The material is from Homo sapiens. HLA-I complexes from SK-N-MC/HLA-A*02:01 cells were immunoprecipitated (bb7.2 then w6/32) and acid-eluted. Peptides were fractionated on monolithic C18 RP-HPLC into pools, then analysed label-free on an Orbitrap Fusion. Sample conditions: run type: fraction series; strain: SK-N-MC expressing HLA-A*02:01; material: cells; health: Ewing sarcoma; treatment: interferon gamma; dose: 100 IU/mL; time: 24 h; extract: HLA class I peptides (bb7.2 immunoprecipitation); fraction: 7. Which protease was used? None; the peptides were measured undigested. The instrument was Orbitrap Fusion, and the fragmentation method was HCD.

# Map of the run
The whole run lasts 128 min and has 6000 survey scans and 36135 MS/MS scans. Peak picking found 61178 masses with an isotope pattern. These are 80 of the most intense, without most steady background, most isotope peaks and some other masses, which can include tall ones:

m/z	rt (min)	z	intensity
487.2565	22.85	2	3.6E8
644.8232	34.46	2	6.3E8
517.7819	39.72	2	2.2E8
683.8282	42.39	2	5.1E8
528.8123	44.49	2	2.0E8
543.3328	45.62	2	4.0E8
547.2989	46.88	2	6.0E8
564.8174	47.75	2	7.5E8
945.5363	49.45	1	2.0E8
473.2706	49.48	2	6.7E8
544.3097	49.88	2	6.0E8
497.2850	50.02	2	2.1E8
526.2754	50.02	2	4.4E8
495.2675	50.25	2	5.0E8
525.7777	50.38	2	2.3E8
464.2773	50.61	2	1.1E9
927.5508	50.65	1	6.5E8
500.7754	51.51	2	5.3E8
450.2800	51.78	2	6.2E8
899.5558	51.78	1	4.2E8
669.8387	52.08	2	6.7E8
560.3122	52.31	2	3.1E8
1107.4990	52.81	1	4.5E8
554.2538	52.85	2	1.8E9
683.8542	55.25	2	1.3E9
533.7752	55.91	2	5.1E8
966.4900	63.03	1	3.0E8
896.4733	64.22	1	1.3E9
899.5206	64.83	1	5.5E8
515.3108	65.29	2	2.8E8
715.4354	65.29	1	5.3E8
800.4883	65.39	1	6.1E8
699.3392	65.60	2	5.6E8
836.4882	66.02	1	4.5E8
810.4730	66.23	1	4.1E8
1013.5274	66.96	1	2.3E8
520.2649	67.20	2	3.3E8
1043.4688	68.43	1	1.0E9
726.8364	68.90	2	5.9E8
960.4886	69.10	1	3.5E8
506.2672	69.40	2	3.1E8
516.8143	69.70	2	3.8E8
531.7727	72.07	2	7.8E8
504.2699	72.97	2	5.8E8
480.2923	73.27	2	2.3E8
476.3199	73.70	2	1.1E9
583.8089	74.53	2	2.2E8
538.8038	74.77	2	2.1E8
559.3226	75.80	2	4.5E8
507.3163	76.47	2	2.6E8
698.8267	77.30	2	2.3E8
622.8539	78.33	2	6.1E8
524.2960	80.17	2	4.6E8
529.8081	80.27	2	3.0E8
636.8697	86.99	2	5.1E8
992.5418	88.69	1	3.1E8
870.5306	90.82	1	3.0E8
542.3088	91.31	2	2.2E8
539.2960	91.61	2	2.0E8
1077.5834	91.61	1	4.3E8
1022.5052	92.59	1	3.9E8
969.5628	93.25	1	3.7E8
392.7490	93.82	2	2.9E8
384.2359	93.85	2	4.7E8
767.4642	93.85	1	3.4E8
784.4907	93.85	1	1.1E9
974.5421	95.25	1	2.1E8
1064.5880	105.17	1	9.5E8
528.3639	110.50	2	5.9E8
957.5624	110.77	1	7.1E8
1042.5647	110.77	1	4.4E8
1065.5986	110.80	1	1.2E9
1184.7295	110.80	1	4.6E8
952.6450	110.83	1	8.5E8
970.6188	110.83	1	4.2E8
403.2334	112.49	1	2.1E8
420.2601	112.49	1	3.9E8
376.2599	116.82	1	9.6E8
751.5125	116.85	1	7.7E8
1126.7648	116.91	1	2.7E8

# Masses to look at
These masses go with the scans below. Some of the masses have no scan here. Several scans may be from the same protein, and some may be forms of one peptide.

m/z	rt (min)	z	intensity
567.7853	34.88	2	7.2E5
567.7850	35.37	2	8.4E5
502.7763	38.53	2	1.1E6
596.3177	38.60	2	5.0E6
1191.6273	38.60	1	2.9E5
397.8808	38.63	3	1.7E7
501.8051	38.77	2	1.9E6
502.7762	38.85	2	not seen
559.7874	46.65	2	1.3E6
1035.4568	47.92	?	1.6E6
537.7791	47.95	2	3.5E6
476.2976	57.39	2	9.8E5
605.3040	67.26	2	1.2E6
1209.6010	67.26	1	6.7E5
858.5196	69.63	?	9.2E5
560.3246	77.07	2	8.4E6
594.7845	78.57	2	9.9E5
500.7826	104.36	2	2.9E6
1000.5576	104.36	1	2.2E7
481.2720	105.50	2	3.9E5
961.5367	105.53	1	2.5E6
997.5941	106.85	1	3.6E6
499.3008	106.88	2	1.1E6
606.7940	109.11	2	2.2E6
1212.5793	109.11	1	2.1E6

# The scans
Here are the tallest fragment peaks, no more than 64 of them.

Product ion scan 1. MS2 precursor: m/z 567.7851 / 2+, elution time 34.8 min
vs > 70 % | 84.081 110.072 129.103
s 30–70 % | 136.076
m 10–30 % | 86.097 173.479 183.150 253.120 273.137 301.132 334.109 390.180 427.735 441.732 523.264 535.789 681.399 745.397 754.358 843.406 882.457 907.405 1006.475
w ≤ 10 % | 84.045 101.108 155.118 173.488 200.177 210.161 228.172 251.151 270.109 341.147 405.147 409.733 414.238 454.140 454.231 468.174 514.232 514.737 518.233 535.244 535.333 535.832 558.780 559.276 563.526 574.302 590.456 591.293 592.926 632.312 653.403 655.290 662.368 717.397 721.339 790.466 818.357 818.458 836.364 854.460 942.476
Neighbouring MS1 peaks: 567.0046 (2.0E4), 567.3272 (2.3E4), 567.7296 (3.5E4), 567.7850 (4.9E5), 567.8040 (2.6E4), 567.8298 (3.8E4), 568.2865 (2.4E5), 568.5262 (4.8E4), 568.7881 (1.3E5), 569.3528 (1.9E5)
Top hit: KVADM[+15.9949]ALHYA (very strong)
From: T-complex protein 1 subunit theta (CCT8, P50990)
Marked peaks:
K-NH3 immonium	84.081
H immonium	110.072
Y immonium	136.076
b8++	441.732
y3+	390.180
b7+	745.397
y8+	907.405
y2+	253.120
b8+	882.457
int HY	301.132
L/I immonium	86.097
int ADM[+15.9949]	334.109
y8-CH4SO+	843.406
y9+	1006.475
int HY-CO	273.137
b9++	523.264
precursor-CH4SO++	535.789
b7-CH4SO+	681.399
y6+	721.339
b4+	414.238
b8-CH4SO+	818.458
int ADM[+15.9949]A	405.147
a1+	101.108
b2+	228.172
y9-CH4SO+	942.476
y7+	836.364
precursor-NH3++	559.276
a7+	717.397
b6+	632.312
y7-H2O+	818.357
int LH	251.151
b2-H2O+	210.161
a2+	200.177
precursor-H2O++	558.780
a8+	854.460
y5+	574.302

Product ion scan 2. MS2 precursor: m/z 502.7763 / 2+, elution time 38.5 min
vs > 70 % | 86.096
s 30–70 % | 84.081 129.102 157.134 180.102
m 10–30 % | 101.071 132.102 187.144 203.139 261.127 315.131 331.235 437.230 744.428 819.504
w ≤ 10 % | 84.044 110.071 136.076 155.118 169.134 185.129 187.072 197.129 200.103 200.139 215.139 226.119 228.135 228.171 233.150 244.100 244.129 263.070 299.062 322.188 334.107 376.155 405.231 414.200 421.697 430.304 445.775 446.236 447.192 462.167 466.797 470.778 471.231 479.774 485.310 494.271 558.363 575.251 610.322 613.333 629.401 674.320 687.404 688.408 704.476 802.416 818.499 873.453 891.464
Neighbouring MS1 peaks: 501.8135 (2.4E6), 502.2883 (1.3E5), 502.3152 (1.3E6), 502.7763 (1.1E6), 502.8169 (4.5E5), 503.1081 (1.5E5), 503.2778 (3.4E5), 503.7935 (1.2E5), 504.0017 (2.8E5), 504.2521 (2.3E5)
Top hit: LM[+15.9949]DAQVKAI (very strong)
From: T-complex protein 1 subunit theta (CCT8, P50990)
Marked peaks:
L/I immonium	86.096
K-NH3 immonium	84.081
y7+	744.428
y1+	132.102
y3+	331.235
int DAQ	315.131
Q immonium	101.071
b2+	261.127
b8++	437.230
y2+	203.139
b6+	674.320
y2-H2O+	185.129
y8+	891.464
b2-CH4SO+	197.129
b3+	376.155
int DAQV	414.200
Q-NH3 immonium	84.044
int M[+15.9949]DA	334.107
y6+	629.401
precursor-CH4SO++	470.778
b7+	802.416
b5+	575.251
b6-CH4SO+	610.322
y4+	430.304
y8++	446.236
int M[+15.9949]DAQ	462.167
y5+	558.363
b8+	873.453
b4+	447.192

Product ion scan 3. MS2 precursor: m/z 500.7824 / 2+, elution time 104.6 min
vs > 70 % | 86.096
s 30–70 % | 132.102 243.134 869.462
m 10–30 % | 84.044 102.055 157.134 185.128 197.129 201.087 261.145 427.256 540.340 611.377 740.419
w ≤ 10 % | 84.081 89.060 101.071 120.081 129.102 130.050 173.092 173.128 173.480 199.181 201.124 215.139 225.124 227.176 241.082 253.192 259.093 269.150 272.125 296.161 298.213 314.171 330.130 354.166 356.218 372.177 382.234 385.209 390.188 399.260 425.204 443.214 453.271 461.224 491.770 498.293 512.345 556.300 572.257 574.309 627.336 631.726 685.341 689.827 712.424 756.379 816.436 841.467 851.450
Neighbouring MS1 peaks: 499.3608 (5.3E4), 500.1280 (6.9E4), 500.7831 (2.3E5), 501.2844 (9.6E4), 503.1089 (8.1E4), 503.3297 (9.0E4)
Top hit: ALLELAEEL (very strong)
From: T-complex protein 1 subunit theta (CCT8, P50990)
Marked peaks:
L/I immonium	86.096
y1+	132.102
y2-H2O+	243.134
b8+	869.462
a2+	157.134
b2+	185.128
E immonium	102.055
b4+	427.256
E-H2O immonium	84.044
b6+	611.377
b7+	740.419
b5+	540.340
int AE	201.087
y2+	261.145
b3+	298.213
int ELA	314.171
y4-H2O+	443.214
int LLE	356.218
y5+	574.309
y4+	461.224
y3+	390.188
int AEE	330.130
y3-H2O+	372.177
int EE	259.093
int EE-H2O	241.082
y7+	816.436
a4+	399.260
a5+	512.345
y6-H2O+	685.341
int LL	227.176
y5-H2O+	556.300
int ELA-H2O	296.161
int LL-CO	199.181
int AE-CO	173.092
a8+	841.467
b8-H2O+	851.450
a7+	712.424

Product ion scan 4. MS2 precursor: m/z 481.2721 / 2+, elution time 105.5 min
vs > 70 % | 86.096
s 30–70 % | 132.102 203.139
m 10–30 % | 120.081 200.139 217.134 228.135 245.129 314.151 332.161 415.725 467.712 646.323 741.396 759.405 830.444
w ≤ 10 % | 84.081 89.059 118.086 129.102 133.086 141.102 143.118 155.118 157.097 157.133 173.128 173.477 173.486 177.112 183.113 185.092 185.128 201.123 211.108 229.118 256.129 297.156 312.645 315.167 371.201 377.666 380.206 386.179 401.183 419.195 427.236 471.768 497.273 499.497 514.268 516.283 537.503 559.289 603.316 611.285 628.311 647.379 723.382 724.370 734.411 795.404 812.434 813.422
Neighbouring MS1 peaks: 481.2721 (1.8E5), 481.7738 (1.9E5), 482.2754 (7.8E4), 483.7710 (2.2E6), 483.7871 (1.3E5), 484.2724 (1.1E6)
Top hit: NLSPFSIAL (strong)
From: Fanconi anemia group I protein (FANCI, Q9NVI1)
Marked peaks:
L/I immonium	86.096
y1+	132.102
y2+	203.139
b2+	228.135
b7+	759.405
int SPF-H2O	314.151
a2+	200.139
b8+	830.444
b7-H2O+	741.396
int SPF	332.161
F immonium	120.081
b6+	646.323
int PF-CO	217.134
int PF	245.129
b8-NH3+	813.422
y7+	734.411
b6-H2O+	628.311
b3+	315.167
b8-H2O+	812.434
int LS	201.123
b2-NH3+	211.108
y6+	647.379
int LS-CO	173.128
int LS-H2O	183.113
int SP	185.092
b5+	559.289
b3-H2O+	297.156
y2-H2O+	185.128
int SPFS	419.195
int SP-CO	157.097
int PFSIA	516.283

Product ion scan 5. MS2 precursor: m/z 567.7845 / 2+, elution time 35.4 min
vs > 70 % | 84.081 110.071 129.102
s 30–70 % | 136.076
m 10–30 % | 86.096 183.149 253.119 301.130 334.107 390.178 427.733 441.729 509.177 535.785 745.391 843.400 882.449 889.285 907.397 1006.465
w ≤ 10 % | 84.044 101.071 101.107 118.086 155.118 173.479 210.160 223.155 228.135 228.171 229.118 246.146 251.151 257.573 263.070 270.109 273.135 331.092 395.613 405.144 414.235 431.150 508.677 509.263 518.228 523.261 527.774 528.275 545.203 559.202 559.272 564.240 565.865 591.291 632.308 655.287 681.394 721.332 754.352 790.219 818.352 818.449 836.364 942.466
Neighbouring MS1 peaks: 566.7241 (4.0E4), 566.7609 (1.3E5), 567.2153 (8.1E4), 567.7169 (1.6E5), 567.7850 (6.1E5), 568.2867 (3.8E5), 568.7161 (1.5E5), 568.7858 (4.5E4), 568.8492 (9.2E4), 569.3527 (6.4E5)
The same precursor as scan 1. Recurring here: scan 1's b8++, b9++, y2+, y3+, y6+, y7+, y8+ and y9+.
Top hit: KVADM[+15.9949]ALHYA (very strong)
From: T-complex protein 1 subunit theta (CCT8, P50990)
Marked peaks:
K-NH3 immonium	84.081
H immonium	110.071
Y immonium	136.076
b8++	441.729
y8+	907.397
y3+	390.178
b7+	745.391
y2+	253.119
b8+	882.449
int HY	301.130
y9+	1006.465
precursor-CH4SO++	535.785
int ADM[+15.9949]	334.107
y8-CH4SO+	843.400
L/I immonium	86.096
y9-CH4SO+	942.466
b9++	523.261
b7-CH4SO+	681.394
int LH	251.151
int HY-CO	273.135
y6+	721.332
b2+	228.171
a1+	101.107
int ADM[+15.9949]A	405.144
b8-CH4SO+	818.449
b4+	414.235
b2-H2O+	210.160
y7+	836.364
precursor-NH3++	559.272
y7-H2O+	818.352
b6+	632.308
int LH-CO	223.155
int DM[+15.9949]	263.070

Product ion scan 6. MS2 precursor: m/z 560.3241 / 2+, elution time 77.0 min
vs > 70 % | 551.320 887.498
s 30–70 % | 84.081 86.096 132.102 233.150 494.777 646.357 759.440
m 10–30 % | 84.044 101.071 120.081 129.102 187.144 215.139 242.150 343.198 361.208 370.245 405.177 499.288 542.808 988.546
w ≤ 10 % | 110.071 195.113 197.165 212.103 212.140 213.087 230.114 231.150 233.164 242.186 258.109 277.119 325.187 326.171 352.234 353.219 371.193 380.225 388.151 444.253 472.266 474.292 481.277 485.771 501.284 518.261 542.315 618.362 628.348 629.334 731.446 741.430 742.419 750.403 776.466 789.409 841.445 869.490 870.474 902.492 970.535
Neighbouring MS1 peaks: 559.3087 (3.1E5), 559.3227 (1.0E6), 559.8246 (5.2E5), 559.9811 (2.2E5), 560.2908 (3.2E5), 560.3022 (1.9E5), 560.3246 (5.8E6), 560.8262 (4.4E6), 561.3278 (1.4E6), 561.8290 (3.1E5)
Top hit: KLQEFLQTL (very strong)
From: Fanconi anemia group I protein (FANCI, Q9NVI1)
Marked peaks:
precursor-H2O++	551.320
b7+	887.498
y2+	233.150
L/I immonium	86.096
b6+	759.440
K-NH3 immonium	84.081
b8++	494.777
b5+	646.357
y1+	132.102
F immonium	120.081
E-H2O immonium	84.044
Q immonium	101.071
b8+	988.546
b4+	499.288
int LQ	242.150
y3+	361.208
b3+	370.245
y2-H2O+	215.139
int QEF	405.177
y3-H2O+	343.198
int QE	258.109
int LQEF	518.261
b8-H2O++	485.771
b7-NH3+	870.474
b7++	444.253
b5-H2O+	628.348
b3-H2O+	352.234
b8-H2O+	970.535
int QT-H2O	212.103
a6+	731.446
y4+	474.292
int QT	230.114
int LQE	371.193
b4-H2O+	481.277
b6-H2O+	741.430
b2+	242.186
y6+	750.403
a5+	618.362
b5-NH3+	629.334
b7-H2O+	869.490
b6-NH3+	742.419
b6++	380.225
b3-NH3+	353.219
int EF	277.119

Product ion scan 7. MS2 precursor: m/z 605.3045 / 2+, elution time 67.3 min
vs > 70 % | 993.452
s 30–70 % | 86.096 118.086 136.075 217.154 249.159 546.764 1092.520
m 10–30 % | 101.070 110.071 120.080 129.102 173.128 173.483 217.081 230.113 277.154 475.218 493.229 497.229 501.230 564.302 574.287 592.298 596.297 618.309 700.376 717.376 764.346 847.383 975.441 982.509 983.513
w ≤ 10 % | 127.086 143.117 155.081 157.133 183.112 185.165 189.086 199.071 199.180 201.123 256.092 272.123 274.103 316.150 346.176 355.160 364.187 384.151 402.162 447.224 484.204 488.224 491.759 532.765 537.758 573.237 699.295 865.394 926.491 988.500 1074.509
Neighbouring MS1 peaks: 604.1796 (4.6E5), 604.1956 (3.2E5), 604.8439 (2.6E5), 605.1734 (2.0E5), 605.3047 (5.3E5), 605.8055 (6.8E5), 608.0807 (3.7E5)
Top hit: YLSEVGDTQVV (very strong)
From: T-complex protein 1 subunit theta (CCT8, P50990)
Marked peaks:
b9+	993.452
Y immonium	136.075
b10+	1092.520
a2+	249.159
y2+	217.154
L/I immonium	86.096
y1+	118.086
b5+	592.298
b7+	764.346
b2+	277.154
int SE	217.081
b9-H2O+	975.441
precursor-H2O++	596.297
y6+	618.309
b4+	493.229
int TQ	230.113
Q immonium	101.070
y7+	717.376
int LS-CO	173.128
a5+	564.302
b8-H2O+	847.383
b4-H2O+	475.218
b5-H2O+	574.287
int LS	201.123
int SEV	316.150
b10-H2O+	1074.509
b8+	865.394
b3+	364.187
int LS-H2O	183.112
int GDT-H2O	256.092
int GDT	274.103
b3-H2O+	346.176
int GDTQ	402.162
int SE-CO	189.086
int VGD	272.123
int SE-H2O	199.071

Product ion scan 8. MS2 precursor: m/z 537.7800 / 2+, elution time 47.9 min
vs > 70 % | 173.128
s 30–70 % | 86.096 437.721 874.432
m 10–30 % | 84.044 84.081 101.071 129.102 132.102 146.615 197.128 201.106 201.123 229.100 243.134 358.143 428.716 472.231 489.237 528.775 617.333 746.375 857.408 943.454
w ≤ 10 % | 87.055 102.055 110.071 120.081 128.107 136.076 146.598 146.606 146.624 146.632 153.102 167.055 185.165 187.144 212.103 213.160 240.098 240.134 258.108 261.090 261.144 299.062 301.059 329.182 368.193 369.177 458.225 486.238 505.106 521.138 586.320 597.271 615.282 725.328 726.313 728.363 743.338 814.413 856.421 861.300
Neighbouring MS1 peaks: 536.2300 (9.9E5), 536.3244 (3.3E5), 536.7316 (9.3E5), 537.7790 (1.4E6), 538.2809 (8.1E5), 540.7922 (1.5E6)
Top hit: SLQEKPMEI (very strong)
From: Serine/threonine-protein kinase ULK1 (ULK1, O75385)
Marked peaks:
a2+	173.128
L/I immonium	86.096
y7+	874.432
y7++	437.721
y1+	132.102
b2+	201.123
b8+	943.454
y6+	746.375
y4+	489.237
Q immonium	101.071
y7-NH3+	857.408
y2-H2O+	243.134
E-H2O immonium	84.044
b8++	472.231
y5+	617.333
y7-H2O++	428.716
precursor-H2O++	528.775
K-NH3 immonium	84.081
int PME	358.143
int PM-CO	201.106
int PM	229.100
b7+	814.413
y7-H2O+	856.421
b3+	329.182
b4+	458.225
E immonium	102.055
int QE	258.108
int EKPM	486.238
y2+	261.144
int QE-H2O	240.098
b5+	586.320
int ME	261.090
y6-H2O+	728.363

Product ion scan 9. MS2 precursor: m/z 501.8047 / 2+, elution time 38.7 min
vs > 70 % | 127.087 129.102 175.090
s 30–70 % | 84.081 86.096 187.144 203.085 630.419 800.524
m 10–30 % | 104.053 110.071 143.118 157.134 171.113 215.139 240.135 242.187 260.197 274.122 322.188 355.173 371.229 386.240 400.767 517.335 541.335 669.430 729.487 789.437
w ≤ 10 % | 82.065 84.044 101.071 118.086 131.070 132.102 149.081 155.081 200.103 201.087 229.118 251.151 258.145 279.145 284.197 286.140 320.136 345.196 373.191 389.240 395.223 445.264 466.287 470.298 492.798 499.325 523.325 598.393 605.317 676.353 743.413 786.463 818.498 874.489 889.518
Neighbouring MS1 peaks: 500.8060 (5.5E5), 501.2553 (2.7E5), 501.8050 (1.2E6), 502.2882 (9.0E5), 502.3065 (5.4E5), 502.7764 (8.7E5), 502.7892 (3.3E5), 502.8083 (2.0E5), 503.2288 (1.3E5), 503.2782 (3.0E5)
Top hit: AMAVIKEKI (very strong)
From: Eukaryotic translation initiation factor 2 subunit 1 (EIF2S1, P05198)
Marked peaks:
a2+	175.090
L/I immonium	86.096
b2+	203.085
K-NH3 immonium	84.081
y7+	800.524
y5+	630.419
b3+	274.122
int KE-H2O	240.135
y4+	517.335
y6+	729.487
int AV-CO	143.118
y7++	400.767
y3-H2O+	371.229
y2-H2O+	242.187
y2+	260.197
M immonium	104.053
int AV	171.113
int KEK	386.240
y1+	132.102
y4-H2O+	499.325
b4+	373.191
int KE	258.145
y3+	389.240
E-H2O immonium	84.044
y8++	466.287
precursor-H2O++	492.798
int AVI	284.197
a4+	345.196
int VIKE	470.298
b7+	743.413
Probable second peptide in the scan: TLLAHIHQA, charge 2, m/z 502.29; its peaks: b2+ 215.139, y3+ 355.173, y5+ 605.317, y6+ 676.353, b7+ 786.463, y7+ 789.437

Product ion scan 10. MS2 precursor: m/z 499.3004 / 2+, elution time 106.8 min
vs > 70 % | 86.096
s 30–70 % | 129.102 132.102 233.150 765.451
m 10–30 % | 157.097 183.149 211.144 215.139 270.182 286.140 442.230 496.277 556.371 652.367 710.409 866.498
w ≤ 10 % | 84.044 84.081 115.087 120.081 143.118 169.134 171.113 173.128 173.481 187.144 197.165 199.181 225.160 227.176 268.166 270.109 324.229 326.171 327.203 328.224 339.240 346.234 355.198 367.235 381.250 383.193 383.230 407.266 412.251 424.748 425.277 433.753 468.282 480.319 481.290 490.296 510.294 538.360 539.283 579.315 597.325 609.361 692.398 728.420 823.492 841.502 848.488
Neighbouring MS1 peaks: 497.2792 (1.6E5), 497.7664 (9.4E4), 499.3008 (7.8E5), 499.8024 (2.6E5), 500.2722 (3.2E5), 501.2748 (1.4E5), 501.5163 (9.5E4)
Top hit: GVIGDPLLTL (very strong)
From: U11/U12 small nuclear ribonucleoprotein 35 kDa protein (SNRNP35, Q16560)
Marked peaks:
L/I immonium	86.096
y2+	233.150
a2+	129.102
b8+	765.451
y1+	132.102
int PL	211.144
b7+	652.367
b9+	866.498
int PL-CO	183.149
y5+	556.371
b2+	157.097
y7-H2O+	710.409
y2-H2O+	215.139
b5+	442.230
int IGD	286.140
b3+	270.182
int PLL	324.229
y8+	841.502
y8-H2O+	823.492
y7+	728.420
y5-H2O+	538.360
y3+	346.234
int IGDP	383.193
y3-H2O+	328.224
precursor-H2O++	490.296
b9-H2O+	848.488
int GDP	270.109
int LL-CO	199.181
int PLLT	425.277
int IG	171.113
b6+	539.283
int LL	227.176
int DPL	326.171
int IG-CO	143.118
b4+	327.203

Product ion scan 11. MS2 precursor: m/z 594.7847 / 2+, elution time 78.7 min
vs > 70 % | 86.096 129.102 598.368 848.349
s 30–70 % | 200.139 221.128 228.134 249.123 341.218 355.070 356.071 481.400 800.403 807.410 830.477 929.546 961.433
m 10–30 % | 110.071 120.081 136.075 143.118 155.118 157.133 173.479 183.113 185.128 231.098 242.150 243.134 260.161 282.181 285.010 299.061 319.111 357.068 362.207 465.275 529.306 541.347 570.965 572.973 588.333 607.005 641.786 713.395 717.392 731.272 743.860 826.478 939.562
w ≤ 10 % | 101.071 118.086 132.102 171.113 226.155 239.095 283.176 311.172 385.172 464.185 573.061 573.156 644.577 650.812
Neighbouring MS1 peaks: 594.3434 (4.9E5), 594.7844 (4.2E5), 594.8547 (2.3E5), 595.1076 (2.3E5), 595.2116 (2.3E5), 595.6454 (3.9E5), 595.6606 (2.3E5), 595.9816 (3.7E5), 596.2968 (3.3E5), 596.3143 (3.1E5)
Top hit: no reliable match

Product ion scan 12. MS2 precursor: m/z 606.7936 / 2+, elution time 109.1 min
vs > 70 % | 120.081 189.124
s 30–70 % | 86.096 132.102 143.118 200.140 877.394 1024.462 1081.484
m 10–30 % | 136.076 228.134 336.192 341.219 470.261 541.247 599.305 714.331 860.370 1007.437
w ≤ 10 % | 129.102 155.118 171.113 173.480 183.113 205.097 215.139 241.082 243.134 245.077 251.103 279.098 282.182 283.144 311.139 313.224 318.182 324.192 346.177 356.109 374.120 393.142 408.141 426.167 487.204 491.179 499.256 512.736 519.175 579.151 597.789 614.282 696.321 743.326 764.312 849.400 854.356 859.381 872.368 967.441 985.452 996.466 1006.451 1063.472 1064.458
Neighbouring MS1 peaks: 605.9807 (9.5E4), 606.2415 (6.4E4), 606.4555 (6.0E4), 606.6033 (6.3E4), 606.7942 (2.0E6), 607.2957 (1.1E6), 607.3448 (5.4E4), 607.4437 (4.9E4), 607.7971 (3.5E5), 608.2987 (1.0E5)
Top hit: NLLEEDYFGL (very strong)
From: Protein 4.1 (EPB41, P11171)
Marked peaks:
y2+	189.124
F immonium	120.081
b8+	1024.462
y1+	132.102
L/I immonium	86.096
a2+	200.140
b9+	1081.484
b7+	877.394
Y immonium	136.076
y3+	336.192
b2+	228.134
b3+	341.219
b6+	714.331
b8-NH3+	1007.437
b5+	599.305
b7-NH3+	860.370
b4+	470.261
b9-NH3+	1064.458
int FG	205.097
int LE	243.134
y5+	614.282
precursor-H2O++	597.789
y7+	872.368
y4+	499.256
int LEED	487.204
y2-H2O+	171.113
int EED-H2O	356.109
y8+	985.452
int LE-CO	215.139
b8-H2O+	1006.451
int DY-CO	251.103
int DY	279.098
int YF-CO	283.144
b7-H2O+	859.381
y6+	743.326
int YF	311.139
int EED	374.120
a7+	849.400
y7-H2O+	854.356
y3-H2O+	318.182
a8+	996.466
y8-H2O+	967.441
int ED	245.077
int EDY	408.141
b9-H2O+	1063.472
int DYF	426.167
a3+	313.224
b3-NH3+	324.192
b6-H2O+	696.321

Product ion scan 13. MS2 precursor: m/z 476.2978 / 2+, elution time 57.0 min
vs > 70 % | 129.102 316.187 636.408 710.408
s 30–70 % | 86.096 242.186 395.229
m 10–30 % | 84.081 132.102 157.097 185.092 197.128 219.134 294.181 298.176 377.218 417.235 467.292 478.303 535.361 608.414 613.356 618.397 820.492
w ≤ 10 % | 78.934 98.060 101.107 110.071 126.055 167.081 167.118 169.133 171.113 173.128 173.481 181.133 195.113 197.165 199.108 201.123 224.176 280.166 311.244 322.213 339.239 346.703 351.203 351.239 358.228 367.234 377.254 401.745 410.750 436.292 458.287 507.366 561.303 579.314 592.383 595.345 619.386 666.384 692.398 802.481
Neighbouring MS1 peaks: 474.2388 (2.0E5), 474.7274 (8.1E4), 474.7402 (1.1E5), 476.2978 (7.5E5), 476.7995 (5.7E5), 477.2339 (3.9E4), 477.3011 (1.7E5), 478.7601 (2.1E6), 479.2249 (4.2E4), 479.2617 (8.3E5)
Top hit: KIPPVTPSI (very strong)
From: Arrestin domain-containing protein 4 (ARRDC4, Q8NCT1)
Marked peaks:
y7+	710.408
y3+	316.187
b6+	636.408
L/I immonium	86.096
b2+	242.186
int PPVT	395.229
K-NH3 immonium	84.081
int PS	185.092
y6+	613.356
int PPV	294.181
y4+	417.235
b5+	535.361
b8+	820.492
y1+	132.102
y3-H2O+	298.176
y2+	219.134
int PS-CO	157.097
precursor-H2O++	467.292
b6-H2O+	618.397
a6+	608.414
int PV	197.128
b6-NH3+	619.386
y7-H2O+	692.398
b3+	339.239
int PPVTPS	579.314
int PP	195.113
b2-H2O+	224.176
int PV-CO	169.133
b8-H2O+	802.481
y2-H2O+	201.123
b3-NH3+	322.213
int PP-CO	167.118
b7++	367.234
int TP-CO	171.113
b8++	410.750
b4+	436.292
int TP	199.108
int PS-H2O	167.081
a5+	507.366
a3+	311.244
b7-H2O++	358.228
a1+	101.107
b8-H2O++	401.745
y6-H2O+	595.345

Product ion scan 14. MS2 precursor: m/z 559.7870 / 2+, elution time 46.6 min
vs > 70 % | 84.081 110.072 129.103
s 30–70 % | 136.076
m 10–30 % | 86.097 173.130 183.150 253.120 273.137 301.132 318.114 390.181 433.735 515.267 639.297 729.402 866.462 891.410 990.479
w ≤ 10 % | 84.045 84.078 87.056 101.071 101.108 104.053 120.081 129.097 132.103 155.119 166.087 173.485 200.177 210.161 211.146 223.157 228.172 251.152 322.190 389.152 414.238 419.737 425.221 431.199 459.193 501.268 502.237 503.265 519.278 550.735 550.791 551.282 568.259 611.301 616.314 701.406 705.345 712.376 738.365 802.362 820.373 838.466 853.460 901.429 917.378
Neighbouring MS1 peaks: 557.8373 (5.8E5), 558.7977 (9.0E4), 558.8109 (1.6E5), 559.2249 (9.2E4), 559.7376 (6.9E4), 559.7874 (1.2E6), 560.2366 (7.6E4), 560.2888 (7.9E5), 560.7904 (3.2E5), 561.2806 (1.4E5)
Against scan 5, this peptide measures about 15.99 Da lighter. The peaks in common include that scan's b2+, b4+, y2+ and y3+. Moved by the same mass, divided by the ion's charge: that scan's b6+ to 616.314, b7+ to 729.402, b8+ to 866.462, b8++ to 433.735, b9++ to 515.267.
Top hit: KVADMALHYA (very strong)
From: T-complex protein 1 subunit theta (CCT8, P50990)
Marked peaks:
H immonium	110.072
K-NH3 immonium	84.081
Y immonium	136.076
b7+	729.402
L/I immonium	86.097
y3+	390.181
y8+	891.410
b8++	433.735
b8+	866.462
int HY	301.132
y2+	253.120
y9+	990.479
b9++	515.267
int HY-CO	273.137
int ADM	318.114
y7-H2O+	802.362
precursor-NH3++	551.282
int LH	251.152
int ADMA	389.152
y6+	705.345
a1+	101.108
b2+	228.172
y7+	820.373
M immonium	104.053
precursor-H2O++	550.791
b4+	414.238
b2-H2O+	210.161
a7+	701.406
b2-NH3+	211.146
b6+	616.314
int ALH	322.190
int DMAL	431.199
int LH-CO	223.157
a8+	838.466
b8-NH3++	425.221
y4+	503.265
a2+	200.177
b7-NH3+	712.376

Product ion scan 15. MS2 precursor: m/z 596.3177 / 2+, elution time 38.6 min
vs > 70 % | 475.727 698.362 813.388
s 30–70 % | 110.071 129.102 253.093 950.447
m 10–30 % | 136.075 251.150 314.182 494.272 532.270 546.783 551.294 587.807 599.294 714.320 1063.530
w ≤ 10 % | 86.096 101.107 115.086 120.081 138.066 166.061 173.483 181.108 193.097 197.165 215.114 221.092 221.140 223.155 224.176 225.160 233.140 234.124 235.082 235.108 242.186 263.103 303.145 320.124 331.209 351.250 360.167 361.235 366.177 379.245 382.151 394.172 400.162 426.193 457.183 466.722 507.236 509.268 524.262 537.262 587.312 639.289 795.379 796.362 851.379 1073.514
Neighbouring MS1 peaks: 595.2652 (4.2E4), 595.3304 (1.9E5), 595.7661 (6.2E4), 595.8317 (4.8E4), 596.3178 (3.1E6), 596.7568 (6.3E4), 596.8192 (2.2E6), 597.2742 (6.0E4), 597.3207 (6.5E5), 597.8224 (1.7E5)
Top hit: KLHDFGYRGV (very strong)
From: Nicotinamide phosphoribosyltransferase (NAMPT, P43490)
Marked peaks:
b6+	698.362
y8++	475.727
y7+	813.388
H immonium	110.071
y8+	950.447
int HD	253.093
y9+	1063.530
y5+	551.294
Y immonium	136.075
y9++	532.270
b4+	494.272
int LH	251.150
precursor-NH3++	587.807
y3-NH3+	314.182
b3-H2O+	361.235
b3+	379.245
int DFG	320.124
b2-H2O+	224.176
b2+	242.186
precursor-H2O++	587.312
int LHD	366.177
int GY-CO	193.097
int FGYR	524.262
int DF-CO	235.108
int GY	221.092
int LH-CO	223.155
b8++	509.268
int DF	263.103
y3+	331.209
L/I immonium	86.096
y8-H2O++	466.722
y7-NH3+	796.362
int HDF	400.162
b2-NH3+	225.160
F immonium	120.081
a1+	101.107
a3+	351.250
int HDFG	457.183
y7-H2O+	795.379

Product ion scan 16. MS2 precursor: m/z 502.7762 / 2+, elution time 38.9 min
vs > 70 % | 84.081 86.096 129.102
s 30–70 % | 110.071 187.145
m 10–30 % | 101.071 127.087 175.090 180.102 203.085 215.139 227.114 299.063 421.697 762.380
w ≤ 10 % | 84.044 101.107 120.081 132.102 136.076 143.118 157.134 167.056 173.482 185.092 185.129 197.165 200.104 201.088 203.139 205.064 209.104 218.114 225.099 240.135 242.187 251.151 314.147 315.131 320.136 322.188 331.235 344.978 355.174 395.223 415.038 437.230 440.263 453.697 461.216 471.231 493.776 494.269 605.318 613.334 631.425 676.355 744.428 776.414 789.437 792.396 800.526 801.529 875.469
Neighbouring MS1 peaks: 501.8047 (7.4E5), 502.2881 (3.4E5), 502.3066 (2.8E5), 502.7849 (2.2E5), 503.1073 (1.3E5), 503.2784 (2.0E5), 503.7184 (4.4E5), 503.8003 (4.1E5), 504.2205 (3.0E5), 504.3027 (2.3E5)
Same precursor as scan 2 and at about the same time. The peaks in common include scan 2's b8++, y1+, y2+, y3+ and y7+.
Top hit: LM[+15.9949]DAQVKAI (strong)
From: T-complex protein 1 subunit theta (CCT8, P50990)
Marked peaks:
K-NH3 immonium	84.081
L/I immonium	86.096
Q immonium	101.071
y7+	744.428
Q-NH3 immonium	84.044
y1+	132.102
precursor-H2O++	493.776
y3+	331.235
b8++	437.230
y2-H2O+	185.129
K immonium	101.107
precursor-NH3++	494.269
y2+	203.139
Probable second peptide in the scan: TLLAHIHQA, charge 2, m/z 502.29; its peaks: b2+ 215.139, y2+ 218.114, y3+ 355.174, y5+ 605.318, y6+ 676.355, y7+ 789.437

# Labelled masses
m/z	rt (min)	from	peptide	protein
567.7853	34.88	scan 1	KVADM[+15.9949]ALHYA	CCT8
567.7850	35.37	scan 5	KVADM[+15.9949]ALHYA	CCT8
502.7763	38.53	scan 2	LM[+15.9949]DAQVKAI	CCT8
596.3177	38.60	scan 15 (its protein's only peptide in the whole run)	KLHDFGYRGV	NAMPT (rests on one peptide)
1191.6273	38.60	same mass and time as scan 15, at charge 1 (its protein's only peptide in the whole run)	KLHDFGYRGV	NAMPT (rests on one peptide)
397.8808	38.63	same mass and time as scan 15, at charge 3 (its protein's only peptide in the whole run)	KLHDFGYRGV	NAMPT (rests on one peptide)
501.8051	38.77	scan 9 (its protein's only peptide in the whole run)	AMAVIKEKI	EIF2S1 (rests on one peptide)
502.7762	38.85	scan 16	LM[+15.9949]DAQVKAI	CCT8
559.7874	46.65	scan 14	KVADMALHYA	CCT8
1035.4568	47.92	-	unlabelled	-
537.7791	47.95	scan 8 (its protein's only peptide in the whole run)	SLQEKPMEI	ULK1 (rests on one peptide)
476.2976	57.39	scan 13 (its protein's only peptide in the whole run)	KIPPVTPSI	ARRDC4 (rests on one peptide)
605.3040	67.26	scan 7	YLSEVGDTQVV	CCT8
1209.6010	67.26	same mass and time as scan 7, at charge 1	YLSEVGDTQVV	CCT8
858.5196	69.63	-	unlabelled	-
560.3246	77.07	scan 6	KLQEFLQTL	FANCI
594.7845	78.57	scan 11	unlabelled	-
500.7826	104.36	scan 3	ALLELAEEL	CCT8
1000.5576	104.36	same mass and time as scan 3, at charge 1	ALLELAEEL	CCT8
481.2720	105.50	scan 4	NLSPFSIAL	FANCI
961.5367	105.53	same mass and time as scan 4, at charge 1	NLSPFSIAL	FANCI
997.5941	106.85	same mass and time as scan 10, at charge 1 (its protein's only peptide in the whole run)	GVIGDPLLTL	SNRNP35 (rests on one peptide)
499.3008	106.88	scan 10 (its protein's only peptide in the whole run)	GVIGDPLLTL	SNRNP35 (rests on one peptide)
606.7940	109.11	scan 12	NLLEEDYFGL	EPB41
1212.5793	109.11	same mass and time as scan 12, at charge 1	NLLEEDYFGL	EPB41

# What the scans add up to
- Scans 1, 2, 3, 5, 7, 14 and 16: 4 peptides of T-complex protein 1 subunit theta (CCT8, P50990). These scans cover residues 110-118, 275-283, 296-305 and 351-361 of its 548 residues.
- Scans 4 and 6: 2 peptides of Fanconi anemia group I protein (FANCI, Q9NVI1). These scans cover residues 16-24 and 304-312 of its 1328 residues.